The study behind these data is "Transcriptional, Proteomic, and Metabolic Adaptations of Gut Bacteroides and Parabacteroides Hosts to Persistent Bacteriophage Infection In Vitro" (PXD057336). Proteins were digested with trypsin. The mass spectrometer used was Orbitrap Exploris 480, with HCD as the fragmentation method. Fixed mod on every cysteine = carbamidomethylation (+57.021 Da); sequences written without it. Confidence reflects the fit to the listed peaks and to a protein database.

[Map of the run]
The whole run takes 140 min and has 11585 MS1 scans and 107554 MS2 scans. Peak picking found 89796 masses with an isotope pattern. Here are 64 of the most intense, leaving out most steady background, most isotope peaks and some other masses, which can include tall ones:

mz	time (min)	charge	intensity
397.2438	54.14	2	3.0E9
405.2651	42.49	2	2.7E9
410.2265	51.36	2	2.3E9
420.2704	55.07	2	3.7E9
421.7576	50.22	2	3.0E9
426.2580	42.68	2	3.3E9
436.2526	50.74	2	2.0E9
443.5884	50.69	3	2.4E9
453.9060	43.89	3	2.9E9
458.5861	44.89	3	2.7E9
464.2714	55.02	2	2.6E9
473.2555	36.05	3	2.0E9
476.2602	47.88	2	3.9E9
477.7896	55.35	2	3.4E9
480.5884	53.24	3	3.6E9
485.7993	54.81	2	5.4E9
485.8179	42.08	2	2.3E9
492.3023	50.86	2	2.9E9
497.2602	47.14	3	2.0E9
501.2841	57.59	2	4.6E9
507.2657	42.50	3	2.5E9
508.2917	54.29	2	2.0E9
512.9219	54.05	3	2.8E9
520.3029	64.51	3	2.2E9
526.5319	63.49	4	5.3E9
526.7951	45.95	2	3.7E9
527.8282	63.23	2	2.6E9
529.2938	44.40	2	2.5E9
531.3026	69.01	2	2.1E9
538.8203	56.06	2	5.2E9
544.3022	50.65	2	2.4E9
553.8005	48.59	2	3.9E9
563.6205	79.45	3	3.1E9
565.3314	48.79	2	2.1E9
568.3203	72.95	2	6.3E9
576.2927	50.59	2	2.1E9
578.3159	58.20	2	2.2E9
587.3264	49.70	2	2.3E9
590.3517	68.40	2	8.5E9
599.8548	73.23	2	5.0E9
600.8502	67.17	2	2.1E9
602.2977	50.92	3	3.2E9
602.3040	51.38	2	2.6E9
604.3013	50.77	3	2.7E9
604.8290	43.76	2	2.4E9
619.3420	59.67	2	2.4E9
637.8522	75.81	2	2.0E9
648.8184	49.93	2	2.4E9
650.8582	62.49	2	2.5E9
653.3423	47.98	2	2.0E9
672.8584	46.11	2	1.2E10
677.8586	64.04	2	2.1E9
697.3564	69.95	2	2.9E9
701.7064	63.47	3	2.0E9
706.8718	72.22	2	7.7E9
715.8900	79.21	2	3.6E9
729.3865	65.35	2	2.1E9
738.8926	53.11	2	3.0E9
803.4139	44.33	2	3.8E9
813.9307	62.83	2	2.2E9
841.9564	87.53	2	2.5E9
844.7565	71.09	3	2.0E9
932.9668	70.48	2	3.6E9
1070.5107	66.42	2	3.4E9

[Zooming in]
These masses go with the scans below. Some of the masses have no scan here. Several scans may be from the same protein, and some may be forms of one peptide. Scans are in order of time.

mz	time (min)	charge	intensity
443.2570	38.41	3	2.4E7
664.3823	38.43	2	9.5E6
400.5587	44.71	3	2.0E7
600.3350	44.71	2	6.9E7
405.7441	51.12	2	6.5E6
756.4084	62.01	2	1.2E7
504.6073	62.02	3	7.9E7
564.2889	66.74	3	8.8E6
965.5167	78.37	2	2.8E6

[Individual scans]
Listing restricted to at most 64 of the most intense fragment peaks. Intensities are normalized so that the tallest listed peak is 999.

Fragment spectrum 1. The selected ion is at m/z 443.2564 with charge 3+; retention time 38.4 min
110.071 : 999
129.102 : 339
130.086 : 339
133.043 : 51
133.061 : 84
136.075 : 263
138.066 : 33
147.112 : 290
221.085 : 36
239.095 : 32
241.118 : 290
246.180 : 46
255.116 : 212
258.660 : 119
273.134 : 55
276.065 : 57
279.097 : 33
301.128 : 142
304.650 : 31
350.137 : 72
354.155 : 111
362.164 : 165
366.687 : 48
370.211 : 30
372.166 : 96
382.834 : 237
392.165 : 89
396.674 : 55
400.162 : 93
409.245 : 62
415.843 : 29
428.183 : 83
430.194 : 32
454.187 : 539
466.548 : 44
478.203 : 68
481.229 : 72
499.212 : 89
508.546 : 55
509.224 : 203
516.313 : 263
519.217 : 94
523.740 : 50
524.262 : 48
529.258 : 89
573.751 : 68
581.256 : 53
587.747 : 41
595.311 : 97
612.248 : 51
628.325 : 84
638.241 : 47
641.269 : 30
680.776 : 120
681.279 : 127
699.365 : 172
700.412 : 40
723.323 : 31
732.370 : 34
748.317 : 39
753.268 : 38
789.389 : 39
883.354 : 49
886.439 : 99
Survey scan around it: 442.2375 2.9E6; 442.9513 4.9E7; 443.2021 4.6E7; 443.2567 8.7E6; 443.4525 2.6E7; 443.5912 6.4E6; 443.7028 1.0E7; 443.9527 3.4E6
Rank 1: KGDEVVALPSGKK, probability 99%
From: Sulfate adenylyltransferase subunit 1 (cysN, A0A412Y9H0, Bacteroides intestinalis)
Assignments:
110.071 : 999 (n/a)
129.102 : 339 (y1-H2O)
130.086 : 339 (y1-NH3)
133.043 : 51 (n/a)
133.061 : 84 (n/a)
136.075 : 263 (n/a)
138.066 : 33 (n/a)
147.112 : 290 (y1)
221.085 : 36 (n/a)
239.095 : 32 (n/a)
241.118 : 290 (n/a)
246.180 : 46 (n/a)
255.116 : 212 (n/a)
258.660 : 119 (y5++)
273.134 : 55 (n/a)
276.065 : 57 (n/a)
279.097 : 33 (n/a)
301.128 : 142 (n/a)
304.650 : 31 (n/a)
350.137 : 72 (n/a)
354.155 : 111 (n/a)
362.164 : 165 (n/a)
366.687 : 48 (n/a)
370.211 : 30 (n/a)
372.166 : 96 (n/a)
382.834 : 237 (n/a)
392.165 : 89 (n/a)
396.674 : 55 (n/a)
400.162 : 93 (n/a)
409.245 : 62 (n/a)
415.843 : 29 (n/a)
428.183 : 83 (n/a)
430.194 : 32 (b4)
454.187 : 539 (n/a)
466.548 : 44 (n/a)
478.203 : 68 (n/a)
481.229 : 72 (n/a)
499.212 : 89 (n/a)
508.546 : 55 (n/a)
509.224 : 203 (n/a)
516.313 : 263 (y5)
519.217 : 94 (n/a)
523.740 : 50 (n/a)
524.262 : 48 (n/a)
529.258 : 89 (b5)
573.751 : 68 (n/a)
581.256 : 53 (n/a)
587.747 : 41 (n/a)
595.311 : 97 (n/a)
612.248 : 51 (n/a)
628.325 : 84 (b6)
638.241 : 47 (n/a)
641.269 : 30 (n/a)
680.776 : 120 (n/a)
681.279 : 127 (n/a)
699.365 : 172 (b7)
700.412 : 40 (n/a)
723.323 : 31 (n/a)
732.370 : 34 (n/a)
748.317 : 39 (n/a)
753.268 : 38 (n/a)
789.389 : 39 (n/a)
883.354 : 49 (n/a)
886.439 : 99 (n/a)

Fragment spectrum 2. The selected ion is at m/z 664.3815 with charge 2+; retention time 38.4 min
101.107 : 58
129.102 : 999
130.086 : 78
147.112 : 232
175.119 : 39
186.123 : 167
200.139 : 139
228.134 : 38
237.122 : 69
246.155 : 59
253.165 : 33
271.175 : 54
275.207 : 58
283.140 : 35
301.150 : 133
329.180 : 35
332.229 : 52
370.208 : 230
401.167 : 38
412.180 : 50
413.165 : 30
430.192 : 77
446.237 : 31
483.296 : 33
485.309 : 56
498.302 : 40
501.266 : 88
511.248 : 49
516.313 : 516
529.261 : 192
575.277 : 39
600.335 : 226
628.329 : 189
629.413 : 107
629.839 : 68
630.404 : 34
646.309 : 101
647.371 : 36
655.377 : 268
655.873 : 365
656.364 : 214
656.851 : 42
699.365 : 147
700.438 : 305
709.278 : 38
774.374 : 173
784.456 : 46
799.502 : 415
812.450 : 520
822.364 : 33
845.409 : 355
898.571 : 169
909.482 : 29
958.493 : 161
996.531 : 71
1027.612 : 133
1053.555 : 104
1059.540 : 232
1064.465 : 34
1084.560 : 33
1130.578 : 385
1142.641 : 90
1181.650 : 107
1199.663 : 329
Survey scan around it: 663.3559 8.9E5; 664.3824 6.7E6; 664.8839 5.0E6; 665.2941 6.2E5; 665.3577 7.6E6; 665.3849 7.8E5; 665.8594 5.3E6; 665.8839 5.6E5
The same neutral mass as scan 1, at another charge and at about the same time. Recurring here: that scan's b4, b5, b6, b7, y1 and y5.
Rank 1: KGDEVVALPSGKK, probability 99%
From: Sulfate adenylyltransferase subunit 1 (cysN, A0A412Y9H0, Bacteroides intestinalis)
Assignments:
101.107 : 58 (a1)
129.102 : 999 (y1-H2O)
130.086 : 78 (y1-NH3)
147.112 : 232 (y1)
175.119 : 39 (n/a)
186.123 : 167 (b2)
200.139 : 139 (n/a)
228.134 : 38 (n/a)
237.122 : 69 (n/a)
246.155 : 59 (n/a)
253.165 : 33 (n/a)
271.175 : 54 (n/a)
275.207 : 58 (y2)
283.140 : 35 (b3-H2O)
301.150 : 133 (b3)
329.180 : 35 (n/a)
332.229 : 52 (y3)
370.208 : 230 (internal PSGK)
401.167 : 38 (internal GDEV)
412.180 : 50 (b4-H2O)
413.165 : 30 (b4-NH3)
430.192 : 77 (b4)
446.237 : 31 (n/a)
483.296 : 33 (n/a)
485.309 : 56 (n/a)
498.302 : 40 (y5-H2O)
501.266 : 88 (a5)
511.248 : 49 (b5-H2O)
516.313 : 516 (y5)
529.261 : 192 (b5)
575.277 : 39 (n/a)
600.335 : 226 (y12++)
628.329 : 189 (b6)
629.413 : 107 (n/a)
629.839 : 68 (n/a)
630.404 : 34 (n/a)
646.309 : 101 (n/a)
647.371 : 36 (n/a)
655.377 : 268 (parent-H2O++)
655.873 : 365 (parent-NH3++)
656.364 : 214 (n/a)
656.851 : 42 (n/a)
699.365 : 147 (b7)
700.438 : 305 (y7)
709.278 : 38 (n/a)
774.374 : 173 (n/a)
784.456 : 46 (a8)
799.502 : 415 (y8)
812.450 : 520 (b8)
822.364 : 33 (n/a)
845.409 : 355 (n/a)
898.571 : 169 (y9)
909.482 : 29 (n/a)
958.493 : 161 (n/a)
996.531 : 71 (b10)
1027.612 : 133 (y10)
1053.555 : 104 (b11)
1059.540 : 232 (n/a)
1064.465 : 34 (n/a)
1084.560 : 33 (n/a)
1130.578 : 385 (n/a)
1142.641 : 90 (y11)
1181.650 : 107 (b12)
1199.663 : 329 (y12)
Apparently also in the isolation window: AKATLAQAEAEAR, 2+, precursor 665.36. Ions: 175.119 = y1 | 200.139 = b2 | 246.155 = y2 | 271.175 = b3 | 446.237 = y4 | 485.309 = b5 | 575.277 = y5 | 774.374 = y7 | 845.409 = y8 | 958.493 = y9 | 1059.540 = y10 | 1084.560 = b11 | 1130.578 = y11

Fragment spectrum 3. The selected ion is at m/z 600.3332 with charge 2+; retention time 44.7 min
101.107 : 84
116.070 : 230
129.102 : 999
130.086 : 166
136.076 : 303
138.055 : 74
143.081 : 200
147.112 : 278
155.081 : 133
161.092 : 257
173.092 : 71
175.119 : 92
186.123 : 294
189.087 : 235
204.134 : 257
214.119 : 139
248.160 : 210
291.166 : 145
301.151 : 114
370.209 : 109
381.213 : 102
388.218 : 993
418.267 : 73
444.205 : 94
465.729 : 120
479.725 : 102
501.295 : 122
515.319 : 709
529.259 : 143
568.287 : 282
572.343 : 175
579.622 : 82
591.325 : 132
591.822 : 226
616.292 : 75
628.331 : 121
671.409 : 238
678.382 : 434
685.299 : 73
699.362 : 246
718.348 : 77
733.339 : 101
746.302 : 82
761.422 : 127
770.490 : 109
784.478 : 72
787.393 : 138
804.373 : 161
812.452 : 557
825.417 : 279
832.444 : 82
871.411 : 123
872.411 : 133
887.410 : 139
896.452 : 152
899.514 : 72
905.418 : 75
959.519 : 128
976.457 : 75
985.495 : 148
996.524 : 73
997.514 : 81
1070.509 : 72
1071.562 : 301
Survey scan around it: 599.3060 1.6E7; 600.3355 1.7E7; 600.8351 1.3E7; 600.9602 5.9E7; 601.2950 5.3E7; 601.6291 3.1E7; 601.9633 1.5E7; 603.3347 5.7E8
Against scan 1, the neutral mass is about 128.10 Da lighter. Recurring here: that scan's b5, b6, b7 and y1. Shifted by that mass: that scan's y5 to 388.218 (y4 here).
Rank 1: KGDEVVALPSGK, probability 99%
From: Sulfate adenylyltransferase subunit 1 (cysN, A0A412Y9H0, Bacteroides intestinalis)
Assignments:
101.107 : 84 (a1)
116.070 : 230 (n/a)
129.102 : 999 (y1-H2O)
130.086 : 166 (y1-NH3)
136.076 : 303 (n/a)
138.055 : 74 (n/a)
143.081 : 200 (n/a)
147.112 : 278 (y1)
155.081 : 133 (n/a)
161.092 : 257 (n/a)
173.092 : 71 (n/a)
175.119 : 92 (n/a)
186.123 : 294 (b2)
189.087 : 235 (n/a)
204.134 : 257 (y2)
214.119 : 139 (n/a)
248.160 : 210 (n/a)
291.166 : 145 (y3)
301.151 : 114 (b3)
370.209 : 109 (y4-H2O)
381.213 : 102 (n/a)
388.218 : 993 (y4)
418.267 : 73 (n/a)
444.205 : 94 (n/a)
465.729 : 120 (n/a)
479.725 : 102 (n/a)
501.295 : 122 (y5)
515.319 : 709 (n/a)
529.259 : 143 (b5)
568.287 : 282 (n/a)
572.343 : 175 (y6)
579.622 : 82 (n/a)
591.325 : 132 (parent-H2O++)
591.822 : 226 (parent-NH3++)
616.292 : 75 (n/a)
628.331 : 121 (b6)
671.409 : 238 (y7)
678.382 : 434 (n/a)
685.299 : 73 (n/a)
699.362 : 246 (b7)
718.348 : 77 (n/a)
733.339 : 101 (n/a)
746.302 : 82 (n/a)
761.422 : 127 (n/a)
770.490 : 109 (y8)
784.478 : 72 (n/a)
787.393 : 138 (n/a)
804.373 : 161 (n/a)
812.452 : 557 (b8)
825.417 : 279 (n/a)
832.444 : 82 (n/a)
871.411 : 123 (n/a)
872.411 : 133 (n/a)
887.410 : 139 (n/a)
896.452 : 152 (n/a)
899.514 : 72 (y9)
905.418 : 75 (n/a)
959.519 : 128 (n/a)
976.457 : 75 (n/a)
985.495 : 148 (n/a)
996.524 : 73 (b10)
997.514 : 81 (y10-NH3)
1070.509 : 72 (n/a)
1071.562 : 301 (y11)
Apparently also in the isolation window: STTDKAEATAM[+15.9949]YPGITK, 3+, precursor 600.96. Ions: 189.087 = b2 | 248.160 = y2 | 418.267 = y4 | 515.319 = y5 | 678.382 = y6 | 733.339 = b7 | 804.373 = b8 | 825.417 = y7 | 896.452 = y8 | 905.418 = b9 | 976.457 = b10

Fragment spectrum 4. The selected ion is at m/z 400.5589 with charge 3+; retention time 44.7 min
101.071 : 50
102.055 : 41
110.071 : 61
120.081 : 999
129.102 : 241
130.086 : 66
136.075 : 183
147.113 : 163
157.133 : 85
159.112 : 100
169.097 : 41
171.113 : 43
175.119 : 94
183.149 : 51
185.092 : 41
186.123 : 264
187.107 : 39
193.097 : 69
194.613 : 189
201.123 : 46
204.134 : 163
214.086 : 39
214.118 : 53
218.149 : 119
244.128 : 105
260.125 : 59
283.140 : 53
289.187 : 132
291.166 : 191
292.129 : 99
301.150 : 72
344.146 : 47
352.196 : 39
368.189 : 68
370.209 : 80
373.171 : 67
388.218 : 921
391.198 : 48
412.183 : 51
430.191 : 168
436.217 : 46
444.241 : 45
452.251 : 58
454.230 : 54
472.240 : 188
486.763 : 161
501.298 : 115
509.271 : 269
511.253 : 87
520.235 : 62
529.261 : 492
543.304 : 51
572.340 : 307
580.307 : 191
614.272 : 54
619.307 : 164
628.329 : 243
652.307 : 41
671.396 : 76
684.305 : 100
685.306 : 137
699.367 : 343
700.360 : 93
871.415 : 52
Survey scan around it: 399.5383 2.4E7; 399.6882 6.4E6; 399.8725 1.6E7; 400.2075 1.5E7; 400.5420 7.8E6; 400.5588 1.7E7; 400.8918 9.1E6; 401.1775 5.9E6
Same neutral mass as scan 3, in a different charge state and at about the same time. Recurring here: that scan's b6, b7, y1, y2, y3, y4, y5 and y6.
Rank 1: KGDEVVALPSGK, probability 99%
From: Sulfate adenylyltransferase subunit 1 (cysN, A0A412Y9H0, Bacteroides intestinalis)
Assignments:
101.071 : 50 (n/a)
102.055 : 41 (imm E)
110.071 : 61 (n/a)
120.081 : 999 (n/a)
129.102 : 241 (y1-H2O)
130.086 : 66 (y1-NH3)
136.075 : 183 (n/a)
147.113 : 163 (y1)
157.133 : 85 (n/a)
159.112 : 100 (n/a)
169.097 : 41 (b2-NH3)
171.113 : 43 (internal VA)
175.119 : 94 (n/a)
183.149 : 51 (n/a)
185.092 : 41 (internal PS)
186.123 : 264 (b2)
187.107 : 39 (y2-NH3)
193.097 : 69 (n/a)
194.613 : 189 (y4++)
201.123 : 46 (n/a)
204.134 : 163 (y2)
214.086 : 39 (n/a)
214.118 : 53 (n/a)
218.149 : 119 (n/a)
244.128 : 105 (n/a)
260.125 : 59 (n/a)
283.140 : 53 (b3-H2O)
289.187 : 132 (n/a)
291.166 : 191 (y3)
292.129 : 99 (n/a)
301.150 : 72 (b3)
344.146 : 47 (internal DEV)
352.196 : 39 (n/a)
368.189 : 68 (n/a)
370.209 : 80 (y4-H2O)
373.171 : 67 (n/a)
388.218 : 921 (y4)
391.198 : 48 (n/a)
412.183 : 51 (b4-H2O)
430.191 : 168 (b4)
436.217 : 46 (n/a)
444.241 : 45 (n/a)
452.251 : 58 (n/a)
454.230 : 54 (n/a)
472.240 : 188 (n/a)
486.763 : 161 (n/a)
501.298 : 115 (y5)
509.271 : 269 (n/a)
511.253 : 87 (b5-H2O)
520.235 : 62 (n/a)
529.261 : 492 (b5)
543.304 : 51 (n/a)
572.340 : 307 (y6)
580.307 : 191 (n/a)
614.272 : 54 (n/a)
619.307 : 164 (n/a)
628.329 : 243 (b6)
652.307 : 41 (n/a)
671.396 : 76 (n/a)
684.305 : 100 (n/a)
685.306 : 137 (n/a)
699.367 : 343 (b7)
700.360 : 93 (n/a)
871.415 : 52 (n/a)
Apparently also in the isolation window: KDEVFAGYAAK, 3+, precursor 400.21. Ions: 218.149 = y2 | 244.128 = b2 | 289.187 = y3 | 373.171 = b3 | 452.251 = y4 | 472.240 = b4 | 509.271 = y5 | 580.307 = y6 | 619.307 = b5

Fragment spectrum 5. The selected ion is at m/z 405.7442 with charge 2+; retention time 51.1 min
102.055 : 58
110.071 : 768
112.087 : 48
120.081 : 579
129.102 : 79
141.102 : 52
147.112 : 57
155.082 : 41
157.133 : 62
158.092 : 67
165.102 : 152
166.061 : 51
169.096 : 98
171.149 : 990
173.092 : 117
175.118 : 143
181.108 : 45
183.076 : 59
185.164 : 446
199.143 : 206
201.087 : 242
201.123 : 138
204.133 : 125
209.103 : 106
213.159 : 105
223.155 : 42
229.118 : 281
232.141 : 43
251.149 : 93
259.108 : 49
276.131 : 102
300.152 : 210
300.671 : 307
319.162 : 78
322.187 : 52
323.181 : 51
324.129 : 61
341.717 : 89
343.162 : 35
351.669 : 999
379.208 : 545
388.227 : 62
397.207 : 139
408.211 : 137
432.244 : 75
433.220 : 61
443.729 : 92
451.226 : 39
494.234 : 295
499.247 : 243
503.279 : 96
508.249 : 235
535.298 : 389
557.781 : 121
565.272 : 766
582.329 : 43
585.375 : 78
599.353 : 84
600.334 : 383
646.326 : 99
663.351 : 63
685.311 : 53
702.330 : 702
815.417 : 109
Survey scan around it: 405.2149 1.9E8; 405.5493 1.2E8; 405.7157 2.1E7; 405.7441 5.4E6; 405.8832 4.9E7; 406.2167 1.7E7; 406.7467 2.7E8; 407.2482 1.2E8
Rank 1: unassigned
Seems to contain ions of: VVEAIHADFGR, 3+, precursor 405.21. Ions: 175.118 = y1 | 199.143 = b2 | 232.141 = y2 | 379.208 = y3 | 494.234 = y4 | 565.272 = y5 | 702.330 = y6 | 815.417 = y7

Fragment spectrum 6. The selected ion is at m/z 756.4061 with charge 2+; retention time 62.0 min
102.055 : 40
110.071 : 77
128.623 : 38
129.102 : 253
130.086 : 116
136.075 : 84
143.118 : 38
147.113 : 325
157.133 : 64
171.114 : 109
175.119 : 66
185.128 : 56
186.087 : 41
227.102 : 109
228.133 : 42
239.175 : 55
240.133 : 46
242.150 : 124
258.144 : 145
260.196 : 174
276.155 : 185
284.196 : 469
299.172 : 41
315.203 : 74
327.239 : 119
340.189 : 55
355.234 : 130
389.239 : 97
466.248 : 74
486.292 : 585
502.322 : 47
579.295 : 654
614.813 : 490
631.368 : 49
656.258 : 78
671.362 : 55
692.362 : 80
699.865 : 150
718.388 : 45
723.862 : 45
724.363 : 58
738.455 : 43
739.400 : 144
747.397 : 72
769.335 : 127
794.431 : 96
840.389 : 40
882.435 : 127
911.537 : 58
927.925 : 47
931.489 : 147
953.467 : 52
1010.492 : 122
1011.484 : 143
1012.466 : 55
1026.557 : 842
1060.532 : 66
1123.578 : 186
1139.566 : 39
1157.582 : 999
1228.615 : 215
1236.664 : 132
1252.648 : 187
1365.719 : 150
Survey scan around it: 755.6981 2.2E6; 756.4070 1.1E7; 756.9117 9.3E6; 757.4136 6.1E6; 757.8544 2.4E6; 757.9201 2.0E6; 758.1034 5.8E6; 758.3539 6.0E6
Rank 1: LGIAPEHYEIIEK, probability 99%
From: Sulfate adenylyltransferase subunit 1 (cysN, A0A412Y9H0, Bacteroides intestinalis)
Assignments:
102.055 : 40 (imm E)
110.071 : 77 (imm H)
128.623 : 38 (n/a)
129.102 : 253 (y1-H2O)
130.086 : 116 (y1-NH3)
136.075 : 84 (imm Y)
143.118 : 38 (a2)
147.113 : 325 (y1)
157.133 : 64 (internal IA-CO)
171.114 : 109 (b2)
175.119 : 66 (n/a)
185.128 : 56 (internal IA)
186.087 : 41 (n/a)
227.102 : 109 (internal PE)
228.133 : 42 (n/a)
239.175 : 55 (n/a)
240.133 : 46 (n/a)
242.150 : 124 (internal GIA)
258.144 : 145 (y2-H2O)
260.196 : 174 (n/a)
276.155 : 185 (y2)
284.196 : 469 (b3)
299.172 : 41 (n/a)
315.203 : 74 (n/a)
327.239 : 119 (a4)
340.189 : 55 (n/a)
355.234 : 130 (b4)
389.239 : 97 (y3)
466.248 : 74 (y7++)
486.292 : 585 (n/a)
502.322 : 47 (y4)
579.295 : 654 (y9++)
614.813 : 490 (y10++)
631.368 : 49 (y5)
656.258 : 78 (n/a)
671.362 : 55 (y11++)
692.362 : 80 (n/a)
699.865 : 150 (y12++)
718.388 : 45 (b7)
723.862 : 45 (n/a)
724.363 : 58 (n/a)
738.455 : 43 (n/a)
739.400 : 144 (n/a)
747.397 : 72 (parent-H2O++)
769.335 : 127 (n/a)
794.431 : 96 (y6)
840.389 : 40 (n/a)
882.435 : 127 (n/a)
911.537 : 58 (n/a)
927.925 : 47 (n/a)
931.489 : 147 (y7)
953.467 : 52 (n/a)
1010.492 : 122 (b9)
1011.484 : 143 (n/a)
1012.466 : 55 (n/a)
1026.557 : 842 (n/a)
1060.532 : 66 (y8)
1123.578 : 186 (b10)
1139.566 : 39 (y9-H2O)
1157.582 : 999 (y9)
1228.615 : 215 (y10)
1236.664 : 132 (b11)
1252.648 : 187 (n/a)
1365.719 : 150 (b12)

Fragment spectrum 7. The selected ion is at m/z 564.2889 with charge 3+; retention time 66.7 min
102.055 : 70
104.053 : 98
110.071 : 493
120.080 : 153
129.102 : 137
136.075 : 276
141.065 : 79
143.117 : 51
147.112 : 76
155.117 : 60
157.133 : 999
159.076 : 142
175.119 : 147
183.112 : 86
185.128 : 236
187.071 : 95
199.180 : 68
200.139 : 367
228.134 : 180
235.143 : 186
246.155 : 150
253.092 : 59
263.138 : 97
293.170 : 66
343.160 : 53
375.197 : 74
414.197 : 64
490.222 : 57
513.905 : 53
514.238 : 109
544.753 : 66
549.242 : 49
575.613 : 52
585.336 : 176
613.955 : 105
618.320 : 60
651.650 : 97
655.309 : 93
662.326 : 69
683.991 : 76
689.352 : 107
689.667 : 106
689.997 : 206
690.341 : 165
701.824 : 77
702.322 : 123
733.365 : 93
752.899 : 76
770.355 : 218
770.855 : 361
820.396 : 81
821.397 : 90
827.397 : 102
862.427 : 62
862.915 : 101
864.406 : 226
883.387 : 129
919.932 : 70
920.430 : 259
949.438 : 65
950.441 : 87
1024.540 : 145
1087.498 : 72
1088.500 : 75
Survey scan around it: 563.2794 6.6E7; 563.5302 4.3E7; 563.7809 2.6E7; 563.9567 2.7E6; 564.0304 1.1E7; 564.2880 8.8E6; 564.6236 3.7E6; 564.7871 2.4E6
Rank 1: GEMLVHPDNLPVVDR, probability 90%
From: Sulfate adenylyltransferase subunit 1 (cysN, A0A412Y9H0, Bacteroides intestinalis)
Assignments:
102.055 : 70 (imm E)
104.053 : 98 (imm M)
110.071 : 493 (imm H)
120.080 : 153 (n/a)
129.102 : 137 (n/a)
136.075 : 276 (n/a)
141.065 : 79 (n/a)
143.117 : 51 (n/a)
147.112 : 76 (n/a)
155.117 : 60 (n/a)
157.133 : 999 (n/a)
159.076 : 142 (a2)
175.119 : 147 (y1)
183.112 : 86 (n/a)
185.128 : 236 (n/a)
187.071 : 95 (b2)
199.180 : 68 (n/a)
200.139 : 367 (n/a)
228.134 : 180 (n/a)
235.143 : 186 (n/a)
246.155 : 150 (n/a)
253.092 : 59 (n/a)
263.138 : 97 (n/a)
293.170 : 66 (y5++)
343.160 : 53 (n/a)
375.197 : 74 (n/a)
414.197 : 64 (n/a)
490.222 : 57 (n/a)
513.905 : 53 (n/a)
514.238 : 109 (n/a)
544.753 : 66 (n/a)
549.242 : 49 (n/a)
575.613 : 52 (n/a)
585.336 : 176 (y5)
613.955 : 105 (n/a)
618.320 : 60 (n/a)
651.650 : 97 (n/a)
655.309 : 93 (n/a)
662.326 : 69 (n/a)
683.991 : 76 (n/a)
689.352 : 107 (n/a)
689.667 : 106 (n/a)
689.997 : 206 (n/a)
690.341 : 165 (n/a)
701.824 : 77 (n/a)
702.322 : 123 (n/a)
733.365 : 93 (n/a)
752.899 : 76 (y13++)
770.355 : 218 (n/a)
770.855 : 361 (n/a)
820.396 : 81 (n/a)
821.397 : 90 (n/a)
827.397 : 102 (n/a)
862.427 : 62 (n/a)
862.915 : 101 (n/a)
864.406 : 226 (n/a)
883.387 : 129 (n/a)
919.932 : 70 (n/a)
920.430 : 259 (n/a)
949.438 : 65 (n/a)
950.441 : 87 (n/a)
1024.540 : 145 (y9)
1087.498 : 72 (n/a)
1088.500 : 75 (n/a)
Apparently also in the isolation window: ALNLDAIHDTVHEMAKDEAR, 4+, precursor 563.03. Ions: 185.128 = b2 | 246.155 = y2 | 375.197 = y3 | 490.222 = y4 | 618.320 = y5 | 689.352 = y6 | 820.396 = y7 | 949.438 = y8

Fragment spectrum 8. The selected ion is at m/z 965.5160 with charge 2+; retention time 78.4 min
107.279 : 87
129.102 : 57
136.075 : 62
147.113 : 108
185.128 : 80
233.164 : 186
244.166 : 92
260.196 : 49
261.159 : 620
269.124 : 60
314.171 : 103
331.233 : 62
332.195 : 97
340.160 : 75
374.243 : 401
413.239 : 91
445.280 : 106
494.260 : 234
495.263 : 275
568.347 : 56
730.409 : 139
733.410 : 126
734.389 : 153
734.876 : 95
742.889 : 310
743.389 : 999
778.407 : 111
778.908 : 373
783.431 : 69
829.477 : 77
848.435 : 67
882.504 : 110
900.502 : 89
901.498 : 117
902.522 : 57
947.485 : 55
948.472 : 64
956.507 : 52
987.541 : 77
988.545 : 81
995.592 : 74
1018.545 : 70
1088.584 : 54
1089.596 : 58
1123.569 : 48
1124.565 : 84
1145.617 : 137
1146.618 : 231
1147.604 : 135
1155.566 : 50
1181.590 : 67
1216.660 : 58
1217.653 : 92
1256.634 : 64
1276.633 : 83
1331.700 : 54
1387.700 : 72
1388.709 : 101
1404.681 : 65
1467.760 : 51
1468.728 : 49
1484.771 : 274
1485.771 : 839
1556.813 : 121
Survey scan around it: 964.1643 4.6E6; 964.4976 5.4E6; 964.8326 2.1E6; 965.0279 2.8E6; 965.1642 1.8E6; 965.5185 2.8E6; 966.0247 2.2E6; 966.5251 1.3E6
Rank 1: IYTEGEELIVTNPVQPK, probability 90%
From: Histidine kinase (DWZ95_18495, A0A415A1S1, Bacteroides intestinalis)
Assignments:
107.279 : 87 (n/a)
129.102 : 57 (y1-H2O)
136.075 : 62 (imm Y)
147.113 : 108 (y1)
185.128 : 80 (n/a)
233.164 : 186 (n/a)
244.166 : 92 (y2)
260.196 : 49 (n/a)
261.159 : 620 (n/a)
269.124 : 60 (n/a)
314.171 : 103 (n/a)
331.233 : 62 (n/a)
332.195 : 97 (n/a)
340.160 : 75 (n/a)
374.243 : 401 (n/a)
413.239 : 91 (n/a)
445.280 : 106 (n/a)
494.260 : 234 (n/a)
495.263 : 275 (n/a)
568.347 : 56 (y5)
730.409 : 139 (n/a)
733.410 : 126 (n/a)
734.389 : 153 (n/a)
734.876 : 95 (n/a)
742.889 : 310 (n/a)
743.389 : 999 (n/a)
778.407 : 111 (n/a)
778.908 : 373 (n/a)
783.431 : 69 (y7)
829.477 : 77 (n/a)
848.435 : 67 (n/a)
882.504 : 110 (y8)
900.502 : 89 (n/a)
901.498 : 117 (n/a)
902.522 : 57 (n/a)
947.485 : 55 (n/a)
948.472 : 64 (n/a)
956.507 : 52 (parent-H2O++)
987.541 : 77 (n/a)
988.545 : 81 (n/a)
995.592 : 74 (y9)
1018.545 : 70 (n/a)
1088.584 : 54 (n/a)
1089.596 : 58 (n/a)
1123.569 : 48 (n/a)
1124.565 : 84 (n/a)
1145.617 : 137 (n/a)
1146.618 : 231 (n/a)
1147.604 : 135 (b10)
1155.566 : 50 (n/a)
1181.590 : 67 (n/a)
1216.660 : 58 (n/a)
1217.653 : 92 (n/a)
1256.634 : 64 (n/a)
1276.633 : 83 (n/a)
1331.700 : 54 (n/a)
1387.700 : 72 (n/a)
1388.709 : 101 (n/a)
1404.681 : 65 (n/a)
1467.760 : 51 (n/a)
1468.728 : 49 (n/a)
1484.771 : 274 (n/a)
1485.771 : 839 (n/a)
1556.813 : 121 (n/a)
Apparently also in the isolation window: LFIAPGNAGTSAVGENVAIK, 2+, precursor 965.03. Ions: 260.196 = y2 | 261.159 = b2 | 331.233 = y3 | 374.243 = b3 | 445.280 = b4 | 730.409 = y7 | 829.477 = y8 | 987.541 = y10 | 1145.617 = y12 | 1216.660 = y13 | 1484.771 = y16

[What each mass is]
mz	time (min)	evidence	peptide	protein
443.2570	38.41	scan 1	KGDEVVALPSGKK	cysN
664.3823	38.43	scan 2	KGDEVVALPSGKK	cysN
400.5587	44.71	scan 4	KGDEVVALPSGK	cysN
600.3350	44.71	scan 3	KGDEVVALPSGK	cysN
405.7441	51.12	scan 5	unlabelled	-
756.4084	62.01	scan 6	LGIAPEHYEIIEK	cysN
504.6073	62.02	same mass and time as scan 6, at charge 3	LGIAPEHYEIIEK	cysN
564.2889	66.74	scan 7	GEMLVHPDNLPVVDR	cysN
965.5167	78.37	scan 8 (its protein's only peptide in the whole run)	IYTEGEELIVTNPVQPK	Histidine kinase (A0A415A1S1) (rests on one peptide)

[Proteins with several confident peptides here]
- Scans 1, 2, 3, 4, 6 and 7: 4 peptides of Sulfate adenylyltransferase subunit 1 (cysN, A0A412Y9H0, Bacteroides intestinalis). These scans cover residues 267-279, 314-328 and 459-471 of its 487 residues.